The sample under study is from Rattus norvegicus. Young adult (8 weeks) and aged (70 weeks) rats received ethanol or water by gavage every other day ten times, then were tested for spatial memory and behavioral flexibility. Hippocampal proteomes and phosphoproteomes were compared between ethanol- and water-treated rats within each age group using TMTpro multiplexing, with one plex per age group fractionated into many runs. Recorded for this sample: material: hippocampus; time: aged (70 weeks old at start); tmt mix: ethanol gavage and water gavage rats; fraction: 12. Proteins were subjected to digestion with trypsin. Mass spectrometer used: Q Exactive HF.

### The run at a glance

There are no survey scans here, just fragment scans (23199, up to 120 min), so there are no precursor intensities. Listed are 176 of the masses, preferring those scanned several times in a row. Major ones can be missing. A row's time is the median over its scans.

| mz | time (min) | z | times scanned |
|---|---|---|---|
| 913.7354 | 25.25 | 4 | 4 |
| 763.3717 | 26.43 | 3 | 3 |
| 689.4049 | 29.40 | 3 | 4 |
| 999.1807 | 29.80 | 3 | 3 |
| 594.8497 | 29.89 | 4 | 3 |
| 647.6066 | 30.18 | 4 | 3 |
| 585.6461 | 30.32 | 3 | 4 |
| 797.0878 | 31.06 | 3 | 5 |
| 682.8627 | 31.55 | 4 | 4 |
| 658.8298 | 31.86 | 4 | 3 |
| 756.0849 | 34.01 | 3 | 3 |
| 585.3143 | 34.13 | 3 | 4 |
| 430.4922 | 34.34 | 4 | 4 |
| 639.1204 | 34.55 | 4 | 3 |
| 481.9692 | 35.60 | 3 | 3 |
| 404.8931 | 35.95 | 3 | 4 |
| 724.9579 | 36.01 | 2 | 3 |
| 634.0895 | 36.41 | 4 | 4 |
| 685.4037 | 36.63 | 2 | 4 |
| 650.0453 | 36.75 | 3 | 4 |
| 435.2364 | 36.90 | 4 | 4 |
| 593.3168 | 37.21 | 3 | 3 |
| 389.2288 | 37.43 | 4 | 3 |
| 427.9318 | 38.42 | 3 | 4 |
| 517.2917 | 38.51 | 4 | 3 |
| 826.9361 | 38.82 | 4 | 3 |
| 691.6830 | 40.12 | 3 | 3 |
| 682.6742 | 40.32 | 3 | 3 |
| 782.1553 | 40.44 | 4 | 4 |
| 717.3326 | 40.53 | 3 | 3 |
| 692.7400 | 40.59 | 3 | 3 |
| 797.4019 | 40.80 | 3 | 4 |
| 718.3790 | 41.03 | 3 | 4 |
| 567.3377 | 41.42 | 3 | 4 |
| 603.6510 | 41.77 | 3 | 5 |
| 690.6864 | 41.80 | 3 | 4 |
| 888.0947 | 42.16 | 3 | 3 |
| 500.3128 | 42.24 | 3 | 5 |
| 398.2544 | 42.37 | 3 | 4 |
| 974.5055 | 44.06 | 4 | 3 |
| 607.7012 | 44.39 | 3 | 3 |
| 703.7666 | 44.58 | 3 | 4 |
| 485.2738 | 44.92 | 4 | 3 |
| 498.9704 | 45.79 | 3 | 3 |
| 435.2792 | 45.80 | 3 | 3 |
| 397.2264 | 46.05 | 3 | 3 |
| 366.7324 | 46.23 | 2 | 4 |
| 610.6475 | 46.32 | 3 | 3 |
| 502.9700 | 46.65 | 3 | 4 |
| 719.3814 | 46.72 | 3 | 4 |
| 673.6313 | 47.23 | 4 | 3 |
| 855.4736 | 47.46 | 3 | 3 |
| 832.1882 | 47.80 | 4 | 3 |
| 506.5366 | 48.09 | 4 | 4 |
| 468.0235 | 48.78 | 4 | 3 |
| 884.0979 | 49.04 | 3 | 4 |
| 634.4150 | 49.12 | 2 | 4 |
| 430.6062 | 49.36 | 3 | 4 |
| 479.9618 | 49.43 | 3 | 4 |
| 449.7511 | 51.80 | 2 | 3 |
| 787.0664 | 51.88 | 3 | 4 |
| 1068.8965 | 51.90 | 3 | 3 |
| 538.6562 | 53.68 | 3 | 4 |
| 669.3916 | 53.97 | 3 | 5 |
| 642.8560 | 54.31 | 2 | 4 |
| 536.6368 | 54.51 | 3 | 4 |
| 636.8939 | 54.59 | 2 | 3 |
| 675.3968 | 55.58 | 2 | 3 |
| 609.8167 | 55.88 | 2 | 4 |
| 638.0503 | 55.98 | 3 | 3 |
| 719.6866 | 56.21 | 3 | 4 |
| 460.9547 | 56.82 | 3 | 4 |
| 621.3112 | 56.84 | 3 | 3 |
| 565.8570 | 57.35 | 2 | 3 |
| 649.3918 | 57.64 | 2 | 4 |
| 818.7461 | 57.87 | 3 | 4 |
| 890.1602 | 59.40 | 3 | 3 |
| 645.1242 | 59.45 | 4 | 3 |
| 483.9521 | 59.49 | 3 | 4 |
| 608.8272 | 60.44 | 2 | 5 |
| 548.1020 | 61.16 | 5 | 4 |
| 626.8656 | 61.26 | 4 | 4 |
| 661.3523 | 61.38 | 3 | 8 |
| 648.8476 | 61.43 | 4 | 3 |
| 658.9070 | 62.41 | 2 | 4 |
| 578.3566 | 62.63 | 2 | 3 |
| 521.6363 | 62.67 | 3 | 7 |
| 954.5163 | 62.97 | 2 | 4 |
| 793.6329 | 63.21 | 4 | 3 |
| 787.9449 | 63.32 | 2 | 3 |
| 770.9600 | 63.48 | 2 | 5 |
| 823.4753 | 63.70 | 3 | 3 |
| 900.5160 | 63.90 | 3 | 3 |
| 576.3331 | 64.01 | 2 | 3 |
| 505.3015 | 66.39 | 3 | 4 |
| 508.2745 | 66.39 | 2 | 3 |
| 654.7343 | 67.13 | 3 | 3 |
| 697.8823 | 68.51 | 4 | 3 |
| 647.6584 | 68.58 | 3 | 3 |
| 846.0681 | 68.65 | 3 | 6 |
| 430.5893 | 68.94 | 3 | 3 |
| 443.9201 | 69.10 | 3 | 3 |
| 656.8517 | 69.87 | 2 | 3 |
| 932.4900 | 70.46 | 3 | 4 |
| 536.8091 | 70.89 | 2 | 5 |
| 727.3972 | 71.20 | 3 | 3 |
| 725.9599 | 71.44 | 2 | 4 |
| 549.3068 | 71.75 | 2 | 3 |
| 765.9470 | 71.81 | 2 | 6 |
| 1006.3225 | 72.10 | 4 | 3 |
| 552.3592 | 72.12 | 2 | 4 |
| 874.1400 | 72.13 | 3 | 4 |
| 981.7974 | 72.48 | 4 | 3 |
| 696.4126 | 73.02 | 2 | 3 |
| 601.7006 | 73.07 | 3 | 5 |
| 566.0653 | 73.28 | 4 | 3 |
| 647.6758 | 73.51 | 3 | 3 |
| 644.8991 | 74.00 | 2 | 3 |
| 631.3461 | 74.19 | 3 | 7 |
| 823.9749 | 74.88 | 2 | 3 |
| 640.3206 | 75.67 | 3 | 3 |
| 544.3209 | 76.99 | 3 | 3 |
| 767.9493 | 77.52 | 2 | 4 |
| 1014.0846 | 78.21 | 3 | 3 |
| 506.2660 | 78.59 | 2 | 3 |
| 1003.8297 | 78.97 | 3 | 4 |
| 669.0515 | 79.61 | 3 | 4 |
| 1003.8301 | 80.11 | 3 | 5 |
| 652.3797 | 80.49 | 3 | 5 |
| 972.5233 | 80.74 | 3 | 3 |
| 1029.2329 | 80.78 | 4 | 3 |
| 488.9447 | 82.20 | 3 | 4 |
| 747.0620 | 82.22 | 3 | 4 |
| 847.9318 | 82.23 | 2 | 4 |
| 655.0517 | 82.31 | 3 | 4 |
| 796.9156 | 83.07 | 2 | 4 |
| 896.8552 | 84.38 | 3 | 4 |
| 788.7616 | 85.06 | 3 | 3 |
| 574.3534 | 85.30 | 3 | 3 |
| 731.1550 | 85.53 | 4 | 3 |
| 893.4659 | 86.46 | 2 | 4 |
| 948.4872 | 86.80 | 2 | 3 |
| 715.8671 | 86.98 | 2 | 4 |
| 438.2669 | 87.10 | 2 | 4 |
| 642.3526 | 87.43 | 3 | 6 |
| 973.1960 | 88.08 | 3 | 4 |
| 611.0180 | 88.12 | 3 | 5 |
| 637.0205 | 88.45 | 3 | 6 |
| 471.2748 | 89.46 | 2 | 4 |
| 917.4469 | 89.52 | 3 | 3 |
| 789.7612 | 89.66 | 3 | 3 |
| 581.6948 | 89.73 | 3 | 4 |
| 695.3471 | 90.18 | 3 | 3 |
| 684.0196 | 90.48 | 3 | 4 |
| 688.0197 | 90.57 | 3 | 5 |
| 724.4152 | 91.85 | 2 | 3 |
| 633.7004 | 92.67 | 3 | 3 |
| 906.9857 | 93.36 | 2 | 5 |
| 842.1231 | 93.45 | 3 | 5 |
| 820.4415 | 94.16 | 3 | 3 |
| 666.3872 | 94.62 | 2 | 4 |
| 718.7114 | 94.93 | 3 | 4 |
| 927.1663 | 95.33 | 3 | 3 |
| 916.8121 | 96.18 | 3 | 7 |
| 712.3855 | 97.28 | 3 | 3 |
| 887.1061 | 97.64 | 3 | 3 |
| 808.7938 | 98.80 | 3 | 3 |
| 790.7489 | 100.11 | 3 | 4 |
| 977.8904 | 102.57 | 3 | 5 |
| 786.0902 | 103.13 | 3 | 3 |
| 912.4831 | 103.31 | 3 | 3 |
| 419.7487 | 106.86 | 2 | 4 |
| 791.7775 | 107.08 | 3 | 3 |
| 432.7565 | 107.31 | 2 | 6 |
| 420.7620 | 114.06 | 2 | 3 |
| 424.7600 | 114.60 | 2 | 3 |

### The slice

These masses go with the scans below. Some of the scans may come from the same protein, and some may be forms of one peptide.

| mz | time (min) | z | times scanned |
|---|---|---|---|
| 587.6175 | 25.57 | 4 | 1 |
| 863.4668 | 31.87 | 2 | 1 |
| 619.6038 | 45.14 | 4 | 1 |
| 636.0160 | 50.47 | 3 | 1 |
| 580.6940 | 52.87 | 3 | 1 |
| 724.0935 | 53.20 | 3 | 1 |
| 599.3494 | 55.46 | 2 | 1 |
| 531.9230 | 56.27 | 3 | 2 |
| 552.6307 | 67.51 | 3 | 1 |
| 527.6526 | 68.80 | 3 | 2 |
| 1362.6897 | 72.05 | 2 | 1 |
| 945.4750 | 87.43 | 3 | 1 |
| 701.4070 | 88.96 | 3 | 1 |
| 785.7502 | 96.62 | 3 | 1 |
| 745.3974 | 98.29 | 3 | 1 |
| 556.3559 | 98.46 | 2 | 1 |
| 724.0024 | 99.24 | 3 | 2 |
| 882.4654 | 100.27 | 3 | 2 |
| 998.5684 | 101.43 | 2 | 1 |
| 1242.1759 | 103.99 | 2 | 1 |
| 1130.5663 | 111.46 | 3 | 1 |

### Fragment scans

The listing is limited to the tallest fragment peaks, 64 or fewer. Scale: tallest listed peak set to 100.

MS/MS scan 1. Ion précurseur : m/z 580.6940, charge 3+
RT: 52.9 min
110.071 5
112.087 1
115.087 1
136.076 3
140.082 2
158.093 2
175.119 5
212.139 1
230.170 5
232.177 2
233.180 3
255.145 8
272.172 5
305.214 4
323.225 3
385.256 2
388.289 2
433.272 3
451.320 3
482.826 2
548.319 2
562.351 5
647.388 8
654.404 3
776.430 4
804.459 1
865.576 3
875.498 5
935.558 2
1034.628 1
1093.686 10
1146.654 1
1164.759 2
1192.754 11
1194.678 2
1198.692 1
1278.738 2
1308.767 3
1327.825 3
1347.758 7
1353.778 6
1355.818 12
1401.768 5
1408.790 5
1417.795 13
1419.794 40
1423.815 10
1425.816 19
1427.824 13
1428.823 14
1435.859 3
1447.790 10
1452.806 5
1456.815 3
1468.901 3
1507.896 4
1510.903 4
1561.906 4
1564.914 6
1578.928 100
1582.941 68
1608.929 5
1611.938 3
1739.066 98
Peak labels: 175.12 [y1 +R], 272.17 [y2 +P], 385.26 [y3 +L], 548.32 [y4 +Y], 647.39 [y5 +V], 776.43 [y6 +E], 875.50 [y7 +V], 654.40 [y8++ +K[TMTpro]], 433.27 [b1 +[TMTpro]-Q], 865.58 [b2 +K[TMTpro]], 482.83 [b3++ +V], 1093.69 [b4 +E], 1192.75 [b5 +V], 1355.82 [b6 +Y], 1468.90 [b7 +L], 158.09 [y1-NH3], 255.15 [y2-NH3], 1164.76 [a5], 1327.83 [a6], 112.09 [imm. R-NH3], 136.08 [imm. Y], 305.21 [cleaved tag]
Potential peptides:
  [TMTpro]-QK[TMTpro]VEVYLPR - firm
From: Neuroserpin (Serpini1, Q9JLD2)

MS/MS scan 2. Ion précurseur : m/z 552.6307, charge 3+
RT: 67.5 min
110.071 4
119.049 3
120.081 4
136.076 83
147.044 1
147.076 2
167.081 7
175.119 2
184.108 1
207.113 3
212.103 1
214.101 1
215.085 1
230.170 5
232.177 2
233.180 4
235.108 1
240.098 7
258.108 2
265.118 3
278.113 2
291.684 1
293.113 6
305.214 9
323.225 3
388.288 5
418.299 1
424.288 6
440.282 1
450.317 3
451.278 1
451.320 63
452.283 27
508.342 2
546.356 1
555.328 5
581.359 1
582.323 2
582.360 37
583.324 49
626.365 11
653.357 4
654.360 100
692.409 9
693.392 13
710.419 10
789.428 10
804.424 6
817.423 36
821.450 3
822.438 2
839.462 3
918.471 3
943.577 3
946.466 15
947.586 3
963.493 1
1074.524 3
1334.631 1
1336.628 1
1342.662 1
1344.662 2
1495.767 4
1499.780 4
Peak labels: 451.32 [y1 +K[TMTpro]], 582.36 [y2 +M], 291.68 [y2++], 710.42 [y3 +Q], 839.46 [y4 +E], 452.28 [b1 +[TMTpro]-F], 583.32 [b2 +M], 654.36 [b3 +A], 817.42 [b4 +Y], 946.47 [b5 +E], 1074.52 [b6 +Q], 692.41 [y3-H2O], 693.39 [y3-NH3], 821.45 [y4-H2O], 822.44 [y4-NH3], 424.29 [a1], 555.33 [a2], 626.37 [a3], 789.43 [a4], 918.47 [a5], 207.11 [internal-AY-CO], 235.11 [internal-AY], 240.10 [internal-EQ-H2O], 258.11 [internal-EQ], 265.12 [internal-YE-CO], 293.11 [internal-YE], 120.08 [imm. F], 136.08 [imm. Y], 305.21 [cleaved tag]
Potential peptides:
  [TMTpro]-FMAYEQMK[TMTpro] - firm
From: Mitochondrial adenyl nucleotide antiporter SLC25A25 (Slc25a25, Q8K3P6)

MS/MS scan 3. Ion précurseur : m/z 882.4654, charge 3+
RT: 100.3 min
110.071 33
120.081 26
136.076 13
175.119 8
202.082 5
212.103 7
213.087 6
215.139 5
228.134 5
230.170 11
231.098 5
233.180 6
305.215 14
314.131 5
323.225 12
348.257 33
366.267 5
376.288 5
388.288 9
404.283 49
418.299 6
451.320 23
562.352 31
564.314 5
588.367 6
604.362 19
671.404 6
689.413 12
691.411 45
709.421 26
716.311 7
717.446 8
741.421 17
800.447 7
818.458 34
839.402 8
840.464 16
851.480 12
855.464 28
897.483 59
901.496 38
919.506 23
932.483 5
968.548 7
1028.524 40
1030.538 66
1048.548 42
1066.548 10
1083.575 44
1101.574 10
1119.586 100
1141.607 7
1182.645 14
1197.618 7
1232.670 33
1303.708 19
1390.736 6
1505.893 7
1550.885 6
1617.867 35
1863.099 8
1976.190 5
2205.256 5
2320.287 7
Peak labels: 451.32 [y1 +K[TMTpro]], 562.35 [y2 +E[Dehydrated]], 709.42 [y3 +F], 840.46 [y4 +M], 897.48 [y5 +G], 1028.52 [y6 +M], 1141.61 [y7 +L], 404.28 [b1 +[TMTpro]-V], 588.37 [b3 +PS], 689.41 [b4 +T], 818.46 [b5 +E], 919.51 [b6 +T], 1048.55 [b7 +E], 1119.59 [b8 +A], 1232.67 [b9 +L], 1303.71 [b10 +A], 1390.74 [b11 +S], 1617.87 [b13 +NL], 691.41 [y3-H2O], 671.40 [b4-H2O], 800.45 [b5-H2O], 901.50 [b6-H2O], 1030.54 [b7-H2O], 1101.57 [b8-H2O], 376.29 [a1], 202.08 [internal-SN], 213.09 [internal-TE-H2O], 228.13 [internal-NL], 231.10 [internal-TE], 120.08 [imm. F], 305.22 [cleaved tag]
Potential peptides:
  [TMTpro]-VPSTETEALASNLMGMFE[Dehydrated]K[TMTpro] - good
From: Rab GDP dissociation inhibitor alpha (Gdi1, P50398)

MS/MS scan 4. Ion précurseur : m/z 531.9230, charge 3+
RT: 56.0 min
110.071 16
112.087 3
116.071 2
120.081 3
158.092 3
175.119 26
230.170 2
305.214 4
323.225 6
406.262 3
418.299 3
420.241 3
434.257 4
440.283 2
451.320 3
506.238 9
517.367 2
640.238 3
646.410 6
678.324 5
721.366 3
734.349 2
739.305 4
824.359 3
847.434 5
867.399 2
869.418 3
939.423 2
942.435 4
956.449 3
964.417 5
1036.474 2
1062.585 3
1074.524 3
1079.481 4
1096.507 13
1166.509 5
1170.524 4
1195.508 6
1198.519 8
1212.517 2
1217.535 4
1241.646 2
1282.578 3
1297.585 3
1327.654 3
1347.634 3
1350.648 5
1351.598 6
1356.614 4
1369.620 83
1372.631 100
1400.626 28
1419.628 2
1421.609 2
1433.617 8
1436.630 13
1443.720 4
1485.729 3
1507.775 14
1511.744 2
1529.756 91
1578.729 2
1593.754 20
Peak labels: 175.12 [y1 +R], 506.24 [y4 +AME], 869.42 [y7 +IVE[Cation:Na]], 956.45 [y8 +S], 434.26 [b1 +[TMTpro]-E], 158.09 [y1-NH3], 640.24 [y5-NH3], 739.31 [y6-NH3], 939.42 [y8-NH3], 1096.51 [y10-CH4SO], 406.26 [a1], 1593.75 [precursor], 112.09 [imm. R-NH3], 305.21 [cleaved tag]
Potential peptides:
  [TMTpro]-EGM[Oxidation]SIVEAMER with a sodium ion in place of a proton (+21.982 Da) (unlocalised) - tentative
From: Peptidyl-prolyl cis-trans isomerase A (Ppia, P10111), if the peptide is right

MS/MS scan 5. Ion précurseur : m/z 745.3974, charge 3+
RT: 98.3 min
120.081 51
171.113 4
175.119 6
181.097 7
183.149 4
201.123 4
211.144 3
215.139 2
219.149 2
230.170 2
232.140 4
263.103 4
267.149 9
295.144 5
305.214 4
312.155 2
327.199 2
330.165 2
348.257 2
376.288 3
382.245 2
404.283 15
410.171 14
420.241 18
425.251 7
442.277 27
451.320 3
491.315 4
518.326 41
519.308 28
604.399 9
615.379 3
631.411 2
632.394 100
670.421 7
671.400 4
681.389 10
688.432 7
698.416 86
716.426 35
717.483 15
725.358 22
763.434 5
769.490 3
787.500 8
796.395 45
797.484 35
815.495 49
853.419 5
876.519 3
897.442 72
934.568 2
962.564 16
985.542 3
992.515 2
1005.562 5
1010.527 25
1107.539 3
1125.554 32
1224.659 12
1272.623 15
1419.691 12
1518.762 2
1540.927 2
Peak labels: 175.12 [y1 +R], 232.14 [y2 +G], 442.28 [y4 +PL], 725.36 [y7 +D[Dehydrated]GE], 796.40 [y8 +A], 897.44 [y9 +T], 1010.53 [y10 +I], 1125.55 [y11 +D], 1272.62 [y12 +F], 1419.69 [y13 +F], 1518.76 [y14 +V], 404.28 [b1 +[TMTpro]-V], 518.33 [b2 +N], 615.38 [b3 +P], 716.43 [b4 +T], 815.50 [b5 +V], 962.56 [b6 +F], 1224.66 [b8 +FD], 425.25 [y4-NH3], 992.52 [y10-H2O], 1107.54 [y11-H2O], 698.42 [b4-H2O], 797.48 [b5-H2O], 376.29 [a1], 688.43 [a4], 787.50 [a5], 934.57 [a6], 171.11 [internal-LG], 183.15 [internal-PL-CO], 201.12 [internal-TV], 211.14 [internal-PL], 215.14 [internal-IT], 263.10 [internal-FD], 267.15 [internal-FF-CO], 295.14 [internal-FF], 312.16 [internal-DIT-H2O], 330.17 [internal-DIT], 410.17 [internal-FFD], 120.08 [imm. F], 305.21 [cleaved tag]
Potential peptides:
  [TMTpro]-VNPTVFFDITAD[Dehydrated]GEPLGR - tentative
  [TMTpro]-VNPTVFFDITADGE[Dehydrated]PLGR - speculative
The doubt is over which residue is modified.
From: Peptidyl-prolyl cis-trans isomerase A (Ppia, P10111)

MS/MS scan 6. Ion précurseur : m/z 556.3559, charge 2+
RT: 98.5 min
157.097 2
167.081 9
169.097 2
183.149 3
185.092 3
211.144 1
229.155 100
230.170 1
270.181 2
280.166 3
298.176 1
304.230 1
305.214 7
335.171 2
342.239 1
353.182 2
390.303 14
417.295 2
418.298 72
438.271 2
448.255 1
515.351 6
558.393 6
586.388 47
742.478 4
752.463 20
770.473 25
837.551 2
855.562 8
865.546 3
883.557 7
Peak labels: 229.16 [y2 +PL], 342.24 [y3 +L], 418.30 [b1 +[TMTpro]-L], 515.35 [b2 +P], 586.39 [b3 +A], 770.47 [b5 +PS], 883.56 [b6 +L], 211.14 [y2-H2O], 752.46 [b5-H2O], 865.55 [b6-H2O], 390.30 [a1], 558.39 [a3], 742.48 [a5], 855.56 [a6], 157.10 [internal-PS-CO], 167.08 [internal-PS-H2O], 169.10 [internal-PA], 185.09 [internal-PS], 280.17 [internal-PSL-H2O], 298.18 [internal-PSL], 353.18 [internal-PAPS], 305.21 [cleaved tag]
Potential peptides:
  [TMTpro]-LPAPSLPL - firm
From: Glycylpeptide N-tetradecanoyltransferase 1 (Nmt1, Q8K1Q0)

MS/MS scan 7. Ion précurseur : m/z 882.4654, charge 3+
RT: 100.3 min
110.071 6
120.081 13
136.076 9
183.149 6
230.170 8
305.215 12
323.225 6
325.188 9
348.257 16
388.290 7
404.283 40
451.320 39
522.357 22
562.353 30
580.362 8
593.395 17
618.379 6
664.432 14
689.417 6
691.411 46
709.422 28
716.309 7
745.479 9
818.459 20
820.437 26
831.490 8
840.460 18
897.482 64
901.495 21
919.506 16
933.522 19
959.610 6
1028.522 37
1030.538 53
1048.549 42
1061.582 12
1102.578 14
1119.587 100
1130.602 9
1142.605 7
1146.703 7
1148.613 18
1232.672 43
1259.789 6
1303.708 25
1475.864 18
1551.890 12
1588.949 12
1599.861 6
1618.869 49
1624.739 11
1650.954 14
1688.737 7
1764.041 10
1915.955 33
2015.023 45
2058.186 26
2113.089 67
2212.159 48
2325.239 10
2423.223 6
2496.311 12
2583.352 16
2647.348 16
Same precursor as scan 3 and at about the same time. The peaks in common include that scan's b9, b10, y1, y2, y3, y4, y5 and y6.
Peak labels: 451.32 [y1 +K[TMTpro]], 562.35 [y2 +E[Dehydrated]], 709.42 [y3 +F], 840.46 [y4 +M], 897.48 [y5 +G], 1028.52 [y6 +M], 404.28 [b1 +[TMTpro]-V], 689.42 [b4 +PST], 818.46 [b5 +E], 919.51 [b6 +T], 1048.55 [b7 +E], 1119.59 [b8 +A], 1232.67 [b9 +L], 1303.71 [b10 +A], 691.41 [y3-H2O], 901.50 [b6-H2O], 1030.54 [b7-H2O], 1599.86 [b13-H2O], 120.08 [imm. F], 305.22 [cleaved tag]
Potential peptides:
  [TMTpro]-VPSTETEALASNLMGMFE[Dehydrated]K[TMTpro] - fair
From: Rab GDP dissociation inhibitor alpha (Gdi1, P50398), if the peptide is right

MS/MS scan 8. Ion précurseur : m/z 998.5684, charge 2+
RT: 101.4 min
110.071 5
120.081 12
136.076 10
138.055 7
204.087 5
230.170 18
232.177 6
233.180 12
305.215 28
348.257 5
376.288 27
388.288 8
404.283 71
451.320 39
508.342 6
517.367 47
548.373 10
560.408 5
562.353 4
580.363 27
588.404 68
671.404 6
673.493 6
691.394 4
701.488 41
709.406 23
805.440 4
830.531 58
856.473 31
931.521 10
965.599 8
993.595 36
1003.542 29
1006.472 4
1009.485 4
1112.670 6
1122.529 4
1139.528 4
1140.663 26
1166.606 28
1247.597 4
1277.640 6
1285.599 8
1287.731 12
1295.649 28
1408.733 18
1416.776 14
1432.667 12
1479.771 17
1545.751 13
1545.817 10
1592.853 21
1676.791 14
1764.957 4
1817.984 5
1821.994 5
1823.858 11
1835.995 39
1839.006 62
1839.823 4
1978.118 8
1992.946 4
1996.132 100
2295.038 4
Peak labels: 451.32 [y1 +K[TMTpro]], 580.36 [y2 +E], 709.41 [y3 +E], 856.47 [y4 +F], 1003.54 [y5 +F], 1166.61 [y6 +Y], 1295.65 [y7 +E], 1408.73 [y8 +I], 1479.77 [y9 +A], 1592.85 [y10 +L], 404.28 [b1 +[TMTpro]-V], 517.37 [b2 +L], 588.40 [b3 +A], 701.49 [b4 +I], 830.53 [b5 +E], 993.60 [b6 +Y], 1140.66 [b7 +F], 1287.73 [b8 +F], 1416.78 [b9 +E], 1545.82 [b10 +E], 562.35 [y2-H2O], 691.39 [y3-H2O], 1277.64 [y7-H2O], 376.29 [a1], 560.41 [a3], 673.49 [a4], 965.60 [a6], 1112.67 [a7], 1996.13 [precursor], 120.08 [imm. F], 136.08 [imm. Y], 305.22 [cleaved tag]
Potential peptides:
  [TMTpro]-VLAIEYFFEEK[TMTpro] - firm
From: Copine-6 (Cpne6, A6KH05)

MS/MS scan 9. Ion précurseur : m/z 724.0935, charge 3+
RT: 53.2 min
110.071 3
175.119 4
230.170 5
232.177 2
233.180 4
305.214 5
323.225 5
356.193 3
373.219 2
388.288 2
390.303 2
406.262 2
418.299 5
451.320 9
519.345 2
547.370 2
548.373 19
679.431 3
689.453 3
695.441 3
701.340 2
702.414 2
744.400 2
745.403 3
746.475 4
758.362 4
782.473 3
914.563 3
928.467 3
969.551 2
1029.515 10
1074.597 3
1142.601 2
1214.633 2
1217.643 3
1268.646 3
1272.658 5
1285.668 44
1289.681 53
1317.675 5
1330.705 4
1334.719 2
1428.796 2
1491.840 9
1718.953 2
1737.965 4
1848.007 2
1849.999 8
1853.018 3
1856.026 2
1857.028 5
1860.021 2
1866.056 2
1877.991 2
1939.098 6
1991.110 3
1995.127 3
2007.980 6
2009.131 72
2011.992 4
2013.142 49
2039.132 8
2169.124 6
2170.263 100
Peak labels: no assignments
Potential peptides: no peptide assigned

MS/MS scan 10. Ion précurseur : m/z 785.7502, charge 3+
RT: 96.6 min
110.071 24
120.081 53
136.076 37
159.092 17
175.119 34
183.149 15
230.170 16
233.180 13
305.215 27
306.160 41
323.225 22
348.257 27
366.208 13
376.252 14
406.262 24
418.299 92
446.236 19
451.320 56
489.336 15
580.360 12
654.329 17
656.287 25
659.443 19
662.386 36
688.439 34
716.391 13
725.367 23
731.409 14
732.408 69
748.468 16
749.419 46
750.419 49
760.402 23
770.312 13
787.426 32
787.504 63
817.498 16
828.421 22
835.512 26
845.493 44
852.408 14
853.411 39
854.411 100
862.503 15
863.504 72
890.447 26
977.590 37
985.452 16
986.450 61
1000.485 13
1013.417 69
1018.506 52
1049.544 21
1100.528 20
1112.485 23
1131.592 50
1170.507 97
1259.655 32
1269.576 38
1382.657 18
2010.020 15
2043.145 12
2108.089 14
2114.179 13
Peak labels: 175.12 [y1 +R], 306.16 [y2 +M], 770.31 [y6], 418.30 [b1 +[TMTpro]-L], 662.39 [b3 +PM[Oxidation]], 749.42 [b4 +S], 862.50 [b5 +I], 731.41 [b4-H2O], 120.08 [imm. F], 305.22 [cleaved tag]
Potential peptides:
  [TMTpro]-LPM[Oxidation]SIIIVGVGNADFSDMR - good
From: Copine-6 (Cpne6, A6KH05)

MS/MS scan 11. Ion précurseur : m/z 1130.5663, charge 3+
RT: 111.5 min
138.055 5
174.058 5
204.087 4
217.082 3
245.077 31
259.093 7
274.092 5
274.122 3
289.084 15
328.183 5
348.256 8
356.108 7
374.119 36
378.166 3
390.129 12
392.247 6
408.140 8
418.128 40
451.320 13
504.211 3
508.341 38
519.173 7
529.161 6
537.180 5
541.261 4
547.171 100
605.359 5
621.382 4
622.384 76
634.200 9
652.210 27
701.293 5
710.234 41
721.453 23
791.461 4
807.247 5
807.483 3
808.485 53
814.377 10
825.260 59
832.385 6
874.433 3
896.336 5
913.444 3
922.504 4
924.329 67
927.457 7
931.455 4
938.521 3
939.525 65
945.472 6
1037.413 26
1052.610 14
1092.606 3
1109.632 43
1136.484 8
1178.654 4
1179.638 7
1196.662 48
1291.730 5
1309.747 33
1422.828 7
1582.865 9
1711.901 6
Peak labels: 451.32 [y1 +K[TMTpro]], 508.34 [y2 +G], 622.38 [y3 +N], 721.45 [y4 +V], 808.49 [y5 +S], 939.53 [y6 +M], 1052.61 [y7 +I], 1109.63 [y8 +G], 1196.66 [y9 +S], 1309.75 [y10 +L], 1422.83 [y11 +I], 1582.87 [y12 +C[Carbamidomethyl]], 1711.90 [y13 +E], 174.06 [b1 +[Acetyl]-M], 289.08 [b2 +D], 418.13 [b3 +E], 547.17 [b4 +E], 710.23 [b5 +Y], 825.26 [b6 +D], 924.33 [b7 +V], 1037.41 [b8 +I], 1136.48 [b9 +V], 605.36 [y3-NH3], 791.46 [y5-NH3], 922.50 [y6-NH3], 1092.61 [y8-NH3], 1178.65 [y9-H2O], 1179.64 [y9-NH3], 1291.73 [y10-H2O], 529.16 [b4-H2O], 807.25 [b6-H2O], 390.13 [a3], 519.17 [a4], 896.34 [a7], 217.08 [internal-DE-CO], 245.08 [internal-DE], 259.09 [internal-EE], 274.12 [internal-C[Carbamidomethyl]I], 356.11 [internal-DEE-H2O], 374.12 [internal-DEE], 378.17 [internal-YDV], 408.14 [internal-EYD], 504.21 [internal-LTEC[Carbamidomethyl]], 537.18 [internal-DEEY]
Potential peptides:
  [Acetyl]-MDEEYDVIVLGTGLTEC[Carbamidomethyl]ILSGIMSVNGK[TMTpro] - firm
From: Rab GDP dissociation inhibitor alpha (Gdi1, P50398)

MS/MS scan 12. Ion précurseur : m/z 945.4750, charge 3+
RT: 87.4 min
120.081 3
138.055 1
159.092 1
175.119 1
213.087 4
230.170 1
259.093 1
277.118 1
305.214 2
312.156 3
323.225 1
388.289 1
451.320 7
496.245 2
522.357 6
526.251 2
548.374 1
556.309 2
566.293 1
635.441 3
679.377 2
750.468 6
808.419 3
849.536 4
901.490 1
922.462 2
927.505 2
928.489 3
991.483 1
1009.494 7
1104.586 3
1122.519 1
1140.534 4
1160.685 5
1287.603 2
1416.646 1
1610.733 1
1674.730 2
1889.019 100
Peak labels: 451.32 [y1 +K[TMTpro]], 522.36 [y2 +A], 635.44 [y3 +L], 750.47 [y4 +D], 849.54 [y5 +V], 1160.69 [y8 +PDV], 566.29 [b2 +[TMTpro]-NM[Oxidation]], 679.38 [b3 +I], 808.42 [b4 +E], 922.46 [b5 +N], 1009.49 [b6 +S], 1140.53 [b7 +M], 1287.60 [b8 +F], 1416.65 [b9 +E], 1674.73 [b11 +EE], 991.48 [b6-H2O], 1122.52 [b7-H2O], 1610.73 [b11-CH4SO], 312.16 [internal-PDV], 526.25 [internal-PDVVD], 120.08 [imm. F], 305.21 [cleaved tag]
Potential peptides:
  [TMTpro]-NM[Oxidation]IENSMFEEEPDVVDLAK[TMTpro] - firm
From: Leucyl-cystinyl aminopeptidase (Lnpep, P97629)

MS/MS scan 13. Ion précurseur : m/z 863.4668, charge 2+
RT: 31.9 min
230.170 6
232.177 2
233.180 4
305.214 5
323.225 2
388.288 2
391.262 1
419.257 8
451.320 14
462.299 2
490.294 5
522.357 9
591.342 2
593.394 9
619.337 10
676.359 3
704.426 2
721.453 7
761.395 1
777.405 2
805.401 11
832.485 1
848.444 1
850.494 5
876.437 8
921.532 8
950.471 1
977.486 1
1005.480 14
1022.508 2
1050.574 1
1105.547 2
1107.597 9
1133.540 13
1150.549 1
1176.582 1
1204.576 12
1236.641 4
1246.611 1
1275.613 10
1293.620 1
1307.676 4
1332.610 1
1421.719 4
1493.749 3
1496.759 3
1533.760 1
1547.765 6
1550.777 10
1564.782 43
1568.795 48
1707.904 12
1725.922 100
Peak labels: 451.32 [y1 +K[TMTpro]], 522.36 [y2 +A], 593.39 [y3 +A], 721.45 [y4 +Q], 850.49 [y5 +E], 921.53 [y6 +A], 1050.57 [y7 +E], 1107.60 [y8 +G], 1236.64 [y9 +E], 1307.68 [y10 +A], 419.26 [b1 +[TMTpro]-N], 490.29 [b2 +A], 619.34 [b3 +E], 676.36 [b4 +G], 805.40 [b5 +E], 876.44 [b6 +A], 1005.48 [b7 +E], 1133.54 [b8 +Q], 1204.58 [b9 +A], 1275.61 [b10 +A], 704.43 [y4-NH3], 832.49 [y5-H2O], 391.26 [a1], 462.30 [a2], 591.34 [a3], 777.41 [a5], 848.44 [a6], 977.49 [a7], 1105.55 [a8], 1176.58 [a9], 1725.92 [precursor], 305.21 [cleaved tag]
Potential peptides:
  [TMTpro]-NAEGEAEQAAK[TMTpro] - firm
From: Interleukin-1 receptor accessory protein (Il1rap, D1M8S3)

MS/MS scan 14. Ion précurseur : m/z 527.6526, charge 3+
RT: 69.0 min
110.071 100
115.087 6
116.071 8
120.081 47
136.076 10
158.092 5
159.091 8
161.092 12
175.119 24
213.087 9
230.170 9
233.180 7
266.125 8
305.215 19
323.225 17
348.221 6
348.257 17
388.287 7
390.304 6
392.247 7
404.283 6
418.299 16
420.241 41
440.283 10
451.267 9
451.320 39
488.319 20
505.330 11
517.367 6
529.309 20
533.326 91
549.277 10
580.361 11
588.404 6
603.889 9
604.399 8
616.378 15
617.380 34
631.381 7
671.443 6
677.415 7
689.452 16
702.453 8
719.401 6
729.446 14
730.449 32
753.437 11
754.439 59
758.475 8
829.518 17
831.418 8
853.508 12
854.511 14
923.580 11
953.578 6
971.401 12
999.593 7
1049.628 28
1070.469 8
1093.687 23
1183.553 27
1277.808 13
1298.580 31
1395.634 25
Peak labels: 175.12 [y1 +R], 488.32 [y4 +LLS], 616.38 [y5 +Q], 753.44 [y6 +H], 420.24 [b1 +[TMTpro]-D], 533.33 [b2 +I], 729.45 [b4 +PV], 158.09 [y1-NH3], 392.25 [a1], 505.33 [a2], 110.07 [imm. H], 305.22 [cleaved tag]
Potential peptides:
  [TMTpro]-DIPVVHQLLSR - firm
From: Glycylpeptide N-tetradecanoyltransferase 1 (Nmt1, Q8K1Q0)

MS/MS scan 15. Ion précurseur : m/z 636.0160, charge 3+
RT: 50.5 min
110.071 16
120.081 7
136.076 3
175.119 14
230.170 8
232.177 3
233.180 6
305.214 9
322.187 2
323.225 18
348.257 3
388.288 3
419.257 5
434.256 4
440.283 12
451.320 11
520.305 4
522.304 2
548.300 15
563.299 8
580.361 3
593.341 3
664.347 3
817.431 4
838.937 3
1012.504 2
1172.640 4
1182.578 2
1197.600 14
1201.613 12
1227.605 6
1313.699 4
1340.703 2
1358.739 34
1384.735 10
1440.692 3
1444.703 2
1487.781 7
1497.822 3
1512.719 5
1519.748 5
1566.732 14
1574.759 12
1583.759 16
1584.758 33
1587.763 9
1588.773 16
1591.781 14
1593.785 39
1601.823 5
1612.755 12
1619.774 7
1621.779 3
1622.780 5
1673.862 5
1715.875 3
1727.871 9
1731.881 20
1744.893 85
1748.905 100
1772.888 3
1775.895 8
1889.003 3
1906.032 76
Peak labels: no assignments
Potential peptides: unassigned

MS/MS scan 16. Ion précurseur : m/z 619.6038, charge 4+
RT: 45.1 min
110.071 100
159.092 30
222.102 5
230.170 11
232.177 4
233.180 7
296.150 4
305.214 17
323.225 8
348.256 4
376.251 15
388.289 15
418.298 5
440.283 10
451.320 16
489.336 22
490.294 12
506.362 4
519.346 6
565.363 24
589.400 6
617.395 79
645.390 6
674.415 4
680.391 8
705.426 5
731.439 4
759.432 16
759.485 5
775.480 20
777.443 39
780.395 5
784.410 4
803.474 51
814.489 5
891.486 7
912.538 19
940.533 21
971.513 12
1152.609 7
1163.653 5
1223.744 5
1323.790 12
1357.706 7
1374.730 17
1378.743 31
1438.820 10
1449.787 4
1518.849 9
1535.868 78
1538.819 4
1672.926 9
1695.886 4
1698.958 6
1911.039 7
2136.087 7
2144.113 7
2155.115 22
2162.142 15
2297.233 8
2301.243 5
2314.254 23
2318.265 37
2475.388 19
Peak labels: 451.32 [y1 +K[TMTpro]], 565.36 [y2 +N], 680.39 [y3 +D], 777.44 [y4 +P], 891.49 [y5 +N], 1323.79 [y6 +K[TMTpro]], 1438.82 [y7 +D], 1535.87 [y8 +P], 1672.93 [y9 +H], 376.25 [b1 +[TMTpro]-A], 489.34 [b2 +L], 617.40 [b3 +Q], 803.47 [b4 +W], 940.53 [b5 +H], 1152.61 [b7 +PD], 1698.96 [b9 +K[TMTpro]N], 1911.04 [b11 +PD], 759.43 [y4-H2O], 1518.85 [y8-NH3], 348.26 [a1], 589.40 [a3], 775.48 [a4], 912.54 [a5], 2475.39 [precursor], 645.39 [internal-PDK[TMTpro]], 971.51 [internal-PDK[TMTpro]NPD], 110.07 [imm. H], 159.09 [imm. W], 305.21 [cleaved tag]
Potential peptides:
  [TMTpro]-ALQWHPDK[TMTpro]NPDNK[TMTpro] - firm
From: DnaJ heat shock protein family (Hsp40) member B2 (Dnajb2, A0A8I6A3U5)

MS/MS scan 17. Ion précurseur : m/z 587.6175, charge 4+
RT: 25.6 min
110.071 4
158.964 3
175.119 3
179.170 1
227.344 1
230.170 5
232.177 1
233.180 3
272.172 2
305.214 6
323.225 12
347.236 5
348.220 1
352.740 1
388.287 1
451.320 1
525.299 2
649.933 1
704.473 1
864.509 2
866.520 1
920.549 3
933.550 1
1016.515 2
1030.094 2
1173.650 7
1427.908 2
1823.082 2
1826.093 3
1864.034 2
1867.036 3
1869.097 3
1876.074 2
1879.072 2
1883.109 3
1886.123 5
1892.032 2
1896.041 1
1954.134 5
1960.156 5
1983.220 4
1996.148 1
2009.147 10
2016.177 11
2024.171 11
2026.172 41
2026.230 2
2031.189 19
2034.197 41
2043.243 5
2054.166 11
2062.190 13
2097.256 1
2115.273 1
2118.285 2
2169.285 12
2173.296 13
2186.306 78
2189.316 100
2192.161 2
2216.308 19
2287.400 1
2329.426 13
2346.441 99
Peak labels: 175.12 [y1 +R], 272.17 [y2 +P], 704.47 [y3 +K[TMTpro]], 352.74 [y3++], 920.55 [y5 +SE], 525.30 [y6++ +E], 649.93 [b3++ +[TMTpro]-K[TMTpro]K[TMTpro]E], 1427.91 [b4 +E], 305.21 [cleaved tag]
Potential peptides:
  [TMTpro]-K[TMTpro]K[TMTpro]EESEK[TMTpro]PR - good
From: RCG35120, isoform CRA_b (rCG_35120, A6HIG3)

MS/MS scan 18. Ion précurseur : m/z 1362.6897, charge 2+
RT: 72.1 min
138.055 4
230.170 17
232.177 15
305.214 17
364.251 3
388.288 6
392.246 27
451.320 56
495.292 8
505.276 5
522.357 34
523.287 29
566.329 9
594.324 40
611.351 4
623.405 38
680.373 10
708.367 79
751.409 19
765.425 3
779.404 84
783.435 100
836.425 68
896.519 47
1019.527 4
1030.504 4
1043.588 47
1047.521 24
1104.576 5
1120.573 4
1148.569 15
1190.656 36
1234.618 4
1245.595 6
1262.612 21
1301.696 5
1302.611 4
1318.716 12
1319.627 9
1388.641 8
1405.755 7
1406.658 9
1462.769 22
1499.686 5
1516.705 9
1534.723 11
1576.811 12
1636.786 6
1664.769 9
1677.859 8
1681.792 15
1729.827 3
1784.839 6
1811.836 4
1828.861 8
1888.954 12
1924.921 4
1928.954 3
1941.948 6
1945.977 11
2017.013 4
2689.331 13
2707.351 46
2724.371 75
Peak labels: 451.32 [y1 +K[TMTpro]], 522.36 [y2 +A], 623.41 [y3 +T], 783.44 [y4 +C[Carbamidomethyl]], 896.52 [y5 +I], 1043.59 [y6 +F], 1190.66 [y7 +F], 1318.72 [y8 +Q], 1405.76 [y9 +S], 1462.77 [y10 +G], 1576.81 [y11 +N], 1677.86 [y12 +T], 1888.95 [y14 +PN], 1945.98 [y15 +G], 2017.01 [y16 +A], 392.25 [b1 +[TMTpro]-S], 523.29 [b2 +M], 594.32 [b3 +A], 708.37 [b4 +N], 779.40 [b5 +A], 836.43 [b6 +G], 1047.52 [b8 +PN], 1148.57 [b9 +T], 1262.61 [b10 +N], 1319.63 [b11 +G], 1406.66 [b12 +S], 1534.72 [b13 +Q], 1681.79 [b14 +F], 1828.86 [b15 +F], 1941.95 [b16 +I], 765.43 [y4-H2O], 1301.70 [y8-NH3], 1928.95 [y15-NH3], 505.28 [b2-H2O], 1030.50 [b8-NH3], 1245.60 [b10-NH3], 1302.61 [b11-NH3], 1516.71 [b13-H2O], 1664.77 [b14-NH3], 1811.84 [b15-NH3], 1924.92 [b16-NH3], 364.25 [a1], 495.29 [a2], 566.33 [a3], 680.37 [a4], 751.41 [a5], 1019.53 [a8], 1120.57 [a9], 1234.62 [a10], 2724.37 [precursor], 305.21 [cleaved tag]
Potential peptides:
  [TMTpro]-SMANAGPNTNGSQFFIC[Carbamidomethyl]TAK[TMTpro] - firm
From: Peptidyl-prolyl cis-trans isomerase A (Ppia, P10111)

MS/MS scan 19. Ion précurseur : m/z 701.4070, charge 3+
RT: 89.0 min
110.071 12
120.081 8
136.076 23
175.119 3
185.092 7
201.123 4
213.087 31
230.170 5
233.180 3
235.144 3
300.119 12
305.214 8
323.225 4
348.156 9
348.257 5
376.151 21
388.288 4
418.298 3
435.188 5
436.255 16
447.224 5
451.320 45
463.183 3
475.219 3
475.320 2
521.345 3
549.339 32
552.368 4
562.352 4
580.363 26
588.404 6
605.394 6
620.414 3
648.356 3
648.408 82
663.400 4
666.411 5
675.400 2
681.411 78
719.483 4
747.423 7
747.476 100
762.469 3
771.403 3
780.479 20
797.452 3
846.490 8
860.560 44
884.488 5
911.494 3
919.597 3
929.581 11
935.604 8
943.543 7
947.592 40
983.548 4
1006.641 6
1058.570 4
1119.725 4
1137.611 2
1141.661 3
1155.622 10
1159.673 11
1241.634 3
Peak labels: 451.32 [y1 +K[TMTpro]], 580.36 [y2 +E], 681.41 [y3 +T], 780.48 [y4 +V], 943.54 [y5 +Y], 1058.57 [y6 +D], 1155.62 [y7 +P], 436.26 [b1 +[TMTpro]-M], 549.34 [b2 +I], 648.41 [b3 +V], 747.48 [b4 +V], 860.56 [b5 +L], 947.59 [b6 +S], 1159.67 [b8 +PD], 562.35 [y2-H2O], 663.40 [y3-H2O], 762.47 [y4-H2O], 1137.61 [y7-H2O], 929.58 [b6-H2O], 1141.66 [b8-H2O], 521.35 [a2], 620.41 [a3], 719.48 [a4], 919.60 [a6], 185.09 [internal-SP], 201.12 [internal-LS], 213.09 [internal-PD], 300.12 [internal-SPD], 376.15 [internal-PDY], 463.18 [internal-SPDY], 475.22 [internal-PDYV], 136.08 [imm. Y], 305.21 [cleaved tag]
Potential peptides:
  [TMTpro]-MIVVLSPDYVTEK[TMTpro] - firm
From: Interleukin-1 receptor accessory protein (Il1rap, D1M8S3)

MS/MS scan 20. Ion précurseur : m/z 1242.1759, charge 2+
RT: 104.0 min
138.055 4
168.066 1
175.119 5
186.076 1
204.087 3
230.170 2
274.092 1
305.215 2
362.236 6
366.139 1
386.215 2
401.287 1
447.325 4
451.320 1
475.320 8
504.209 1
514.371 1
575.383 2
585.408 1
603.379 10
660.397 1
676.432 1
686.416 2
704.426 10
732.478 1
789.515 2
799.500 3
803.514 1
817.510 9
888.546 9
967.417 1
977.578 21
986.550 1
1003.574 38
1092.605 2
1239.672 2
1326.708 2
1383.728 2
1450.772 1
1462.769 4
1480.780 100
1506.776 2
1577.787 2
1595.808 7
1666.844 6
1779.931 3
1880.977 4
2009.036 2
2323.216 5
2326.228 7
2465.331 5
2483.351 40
Peak labels: 175.12 [y1 +R], 401.29 [y3 +LL], 514.37 [y4 +L], 585.41 [y5 +A], 732.48 [y6 +F], 803.51 [y7 +A], 977.58 [y9 +SS], 1092.61 [y10 +D], 1239.67 [y11 +F], 1326.71 [y12 +S], 1383.73 [y13 +G], 1480.78 [y14 +P], 1595.81 [y15 +D], 1666.84 [y16 +A], 1779.93 [y17 +L], 1880.98 [y18 +T], 2009.04 [y19 +Q], 362.24 [b1 +[TMTpro]-G], 475.32 [b2 +I], 603.38 [b3 +Q], 704.43 [b4 +T], 817.51 [b5 +L], 888.55 [b6 +A], 1003.57 [b7 +D], 1506.78 [b12], 1462.77 [y14-H2O], 1577.79 [y15-H2O], 686.42 [b4-H2O], 799.50 [b5-H2O], 986.55 [b7-NH3], 447.33 [a2], 575.38 [a3], 676.43 [a4], 789.52 [a5], 2483.35 [precursor], 504.21 [internal-PGSFD], 305.22 [cleaved tag]
Potential peptides:
  [TMTpro]-GIQTLADPGSFDSSAFALLLR - firm
From: COMM domain-containing protein 3 (Commd3, Q6P9U3)

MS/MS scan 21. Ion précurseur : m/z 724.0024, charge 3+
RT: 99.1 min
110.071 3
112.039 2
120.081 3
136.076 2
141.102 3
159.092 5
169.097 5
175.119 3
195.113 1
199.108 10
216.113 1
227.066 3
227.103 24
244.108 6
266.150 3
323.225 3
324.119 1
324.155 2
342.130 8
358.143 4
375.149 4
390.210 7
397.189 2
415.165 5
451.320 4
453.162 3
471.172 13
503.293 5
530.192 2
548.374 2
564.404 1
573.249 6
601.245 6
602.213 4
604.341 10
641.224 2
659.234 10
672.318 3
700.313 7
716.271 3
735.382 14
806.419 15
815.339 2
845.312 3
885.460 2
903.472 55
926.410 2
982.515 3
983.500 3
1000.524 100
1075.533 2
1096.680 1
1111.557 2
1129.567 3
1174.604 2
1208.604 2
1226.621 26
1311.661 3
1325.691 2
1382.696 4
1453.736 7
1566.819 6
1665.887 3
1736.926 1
Peak labels: 175.12 [y1 +R], 390.21 [y4 +GAS], 503.29 [y5 +L], 604.34 [y6 +T], 735.38 [y7 +M], 806.42 [y8 +A], 903.47 [y9 +P], 1000.52 [y10 +P], 1129.57 [y11 +E], 1226.62 [y12 +P], 1325.69 [y13 +V], 342.13 [b3 +[Acetyl]-SDP], 471.17 [b4 +E], 602.21 [b5 +M], 659.23 [b6 +G], 845.31 [b7 +W], 885.46 [y9-H2O], 982.52 [y10-H2O], 983.50 [y10-NH3], 1111.56 [y11-H2O], 1208.60 [y12-H2O], 227.07 [b2-H2O], 324.12 [b3-H2O], 453.16 [b4-H2O], 641.22 [b6-H2O], 141.10 [internal-PA-CO], 169.10 [internal-PA], 195.11 [internal-PP], 199.11 [internal-PE-CO], 216.11 [internal-GW-CO], 227.10 [internal-PE], 244.11 [internal-GW], 266.15 [internal-PPA], 324.16 [internal-PEP], 358.14 [internal-PEM], 375.15 [internal-MGW], 397.19 [internal-PPAM], 415.17 [internal-PEMG], 601.25 [internal-PEMGW], 700.31 [internal-PEMGWV], 159.09 [imm. W]
Potential peptides:
  [Acetyl]-SDPEMGWVPEPPAMTLGASR - firm
From: Copine-6 (Cpne6, A6KH05)

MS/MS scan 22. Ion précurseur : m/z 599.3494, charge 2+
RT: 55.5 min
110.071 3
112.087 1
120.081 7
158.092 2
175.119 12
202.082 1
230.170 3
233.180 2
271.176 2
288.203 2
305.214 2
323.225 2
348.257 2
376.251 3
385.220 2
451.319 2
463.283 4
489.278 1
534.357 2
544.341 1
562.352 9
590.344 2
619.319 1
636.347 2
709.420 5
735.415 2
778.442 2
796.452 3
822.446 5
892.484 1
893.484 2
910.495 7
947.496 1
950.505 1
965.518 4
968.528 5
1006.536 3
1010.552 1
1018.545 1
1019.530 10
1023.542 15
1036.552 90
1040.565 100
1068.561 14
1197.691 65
Peak labels: 175.12 [y1 +R], 288.20 [y2 +L], 489.28 [y4 +SN], 636.35 [y5 +F], 735.42 [y6 +V], 822.45 [y7 +S], 376.25 [b1 +[TMTpro]-A], 463.28 [b2 +S], 562.35 [b3 +V], 709.42 [b4 +F], 796.45 [b5 +S], 910.50 [b6 +N], 158.09 [y1-NH3], 271.18 [y2-NH3], 385.22 [y3-NH3], 619.32 [y5-NH3], 544.34 [b3-H2O], 778.44 [b5-H2O], 892.48 [b6-H2O], 348.26 [a1], 534.36 [a3], 590.34 [precursor-H2O++], 1197.69 [precursor], 112.09 [imm. R-NH3], 120.08 [imm. F], 305.21 [cleaved tag]
Potential peptides:
  [TMTpro]-ASVFSNLR - firm
From: Formin 2 (Fmn2, A0A8I6AUE2)

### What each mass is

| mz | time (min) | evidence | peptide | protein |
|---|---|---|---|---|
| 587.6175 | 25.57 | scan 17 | [TMTpro]-K[TMTpro]K[TMTpro]EESEK[TMTpro]PR | RCG35120, isoform CRA_b (A6HIG3) |
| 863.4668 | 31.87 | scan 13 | [TMTpro]-NAEGEAEQAAK[TMTpro] | Il1rap |
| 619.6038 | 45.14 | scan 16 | [TMTpro]-ALQWHPDK[TMTpro]NPDNK[TMTpro] | Dnajb2 |
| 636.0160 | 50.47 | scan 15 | unknown | - |
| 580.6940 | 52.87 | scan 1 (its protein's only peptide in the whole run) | [TMTpro]-QK[TMTpro]VEVYLPR | Serpini1 (rests on one peptide) |
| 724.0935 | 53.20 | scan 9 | unknown | - |
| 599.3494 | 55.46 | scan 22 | [TMTpro]-ASVFSNLR | Fmn2 |
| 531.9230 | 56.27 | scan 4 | [TMTpro]-EGM[Oxidation]SIVEAMER with a sodium ion in place of a proton (+21.982 Da); the site is not settled (only a guess) | Ppia, if the peptide is right |
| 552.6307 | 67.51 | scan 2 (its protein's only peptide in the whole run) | [TMTpro]-FMAYEQMK[TMTpro] | Slc25a25 (rests on one peptide) |
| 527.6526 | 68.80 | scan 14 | [TMTpro]-DIPVVHQLLSR | Nmt1 |
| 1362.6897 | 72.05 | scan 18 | [TMTpro]-SMANAGPNTNGSQFFIC[Carbamidomethyl]TAK[TMTpro] | Ppia |
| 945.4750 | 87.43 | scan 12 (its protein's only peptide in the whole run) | [TMTpro]-NM[Oxidation]IENSMFEEEPDVVDLAK[TMTpro] | Lnpep (rests on one peptide) |
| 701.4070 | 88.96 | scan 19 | [TMTpro]-MIVVLSPDYVTEK[TMTpro] | Il1rap |
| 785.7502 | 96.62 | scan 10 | [TMTpro]-LPM[Oxidation]SIIIVGVGNADFSDMR | Cpne6 |
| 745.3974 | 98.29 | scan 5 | [TMTpro]-VNPTVFFDITAD[Dehydrated]GEPLGR (site uncertain) | Ppia |
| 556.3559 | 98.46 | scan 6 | [TMTpro]-LPAPSLPL | Nmt1 |
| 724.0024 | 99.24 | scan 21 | [Acetyl]-SDPEMGWVPEPPAMTLGASR | Cpne6 |
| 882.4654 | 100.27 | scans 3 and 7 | [TMTpro]-VPSTETEALASNLMGMFE[Dehydrated]K[TMTpro] | Gdi1 |
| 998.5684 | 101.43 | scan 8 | [TMTpro]-VLAIEYFFEEK[TMTpro] | Cpne6 |
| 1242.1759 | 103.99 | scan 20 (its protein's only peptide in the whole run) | [TMTpro]-GIQTLADPGSFDSSAFALLLR | Commd3 (rests on one peptide) |
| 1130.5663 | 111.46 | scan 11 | [Acetyl]-MDEEYDVIVLGTGLTEC[Carbamidomethyl]ILSGIMSVNGK[TMTpro] | Gdi1 |

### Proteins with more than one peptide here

- Scans 3 and 11: 2 peptides of Rab GDP dissociation inhibitor alpha (Gdi1, P50398). These scans cover residues 1-28 and 119-137 of its 447 residues. Scan 7 may belong here too.
- Scans 5 and 18: 2 peptides of Peptidyl-prolyl cis-trans isomerase A (Ppia, P10111). These scans cover residues 2-19 and 99-118 of its 164 residues. Scan 4 may belong here too.
- Scans 6 and 14: 2 peptides of Glycylpeptide N-tetradecanoyltransferase 1 (Nmt1, Q8K1Q0). These scans cover residues 11-18 and 345-355 of its 496 residues.
- Scans 8, 10 and 21: 3 peptides of Copine-6 (Cpne6, A6KH05). These scans cover residues 2-21, 74-84 and 462-480 of its 557 residues.
- Scans 13 and 19: 2 peptides of Interleukin-1 receptor accessory protein (Il1rap, D1M8S3). These scans cover residues 336-346 and 464-476 of its 685 residues.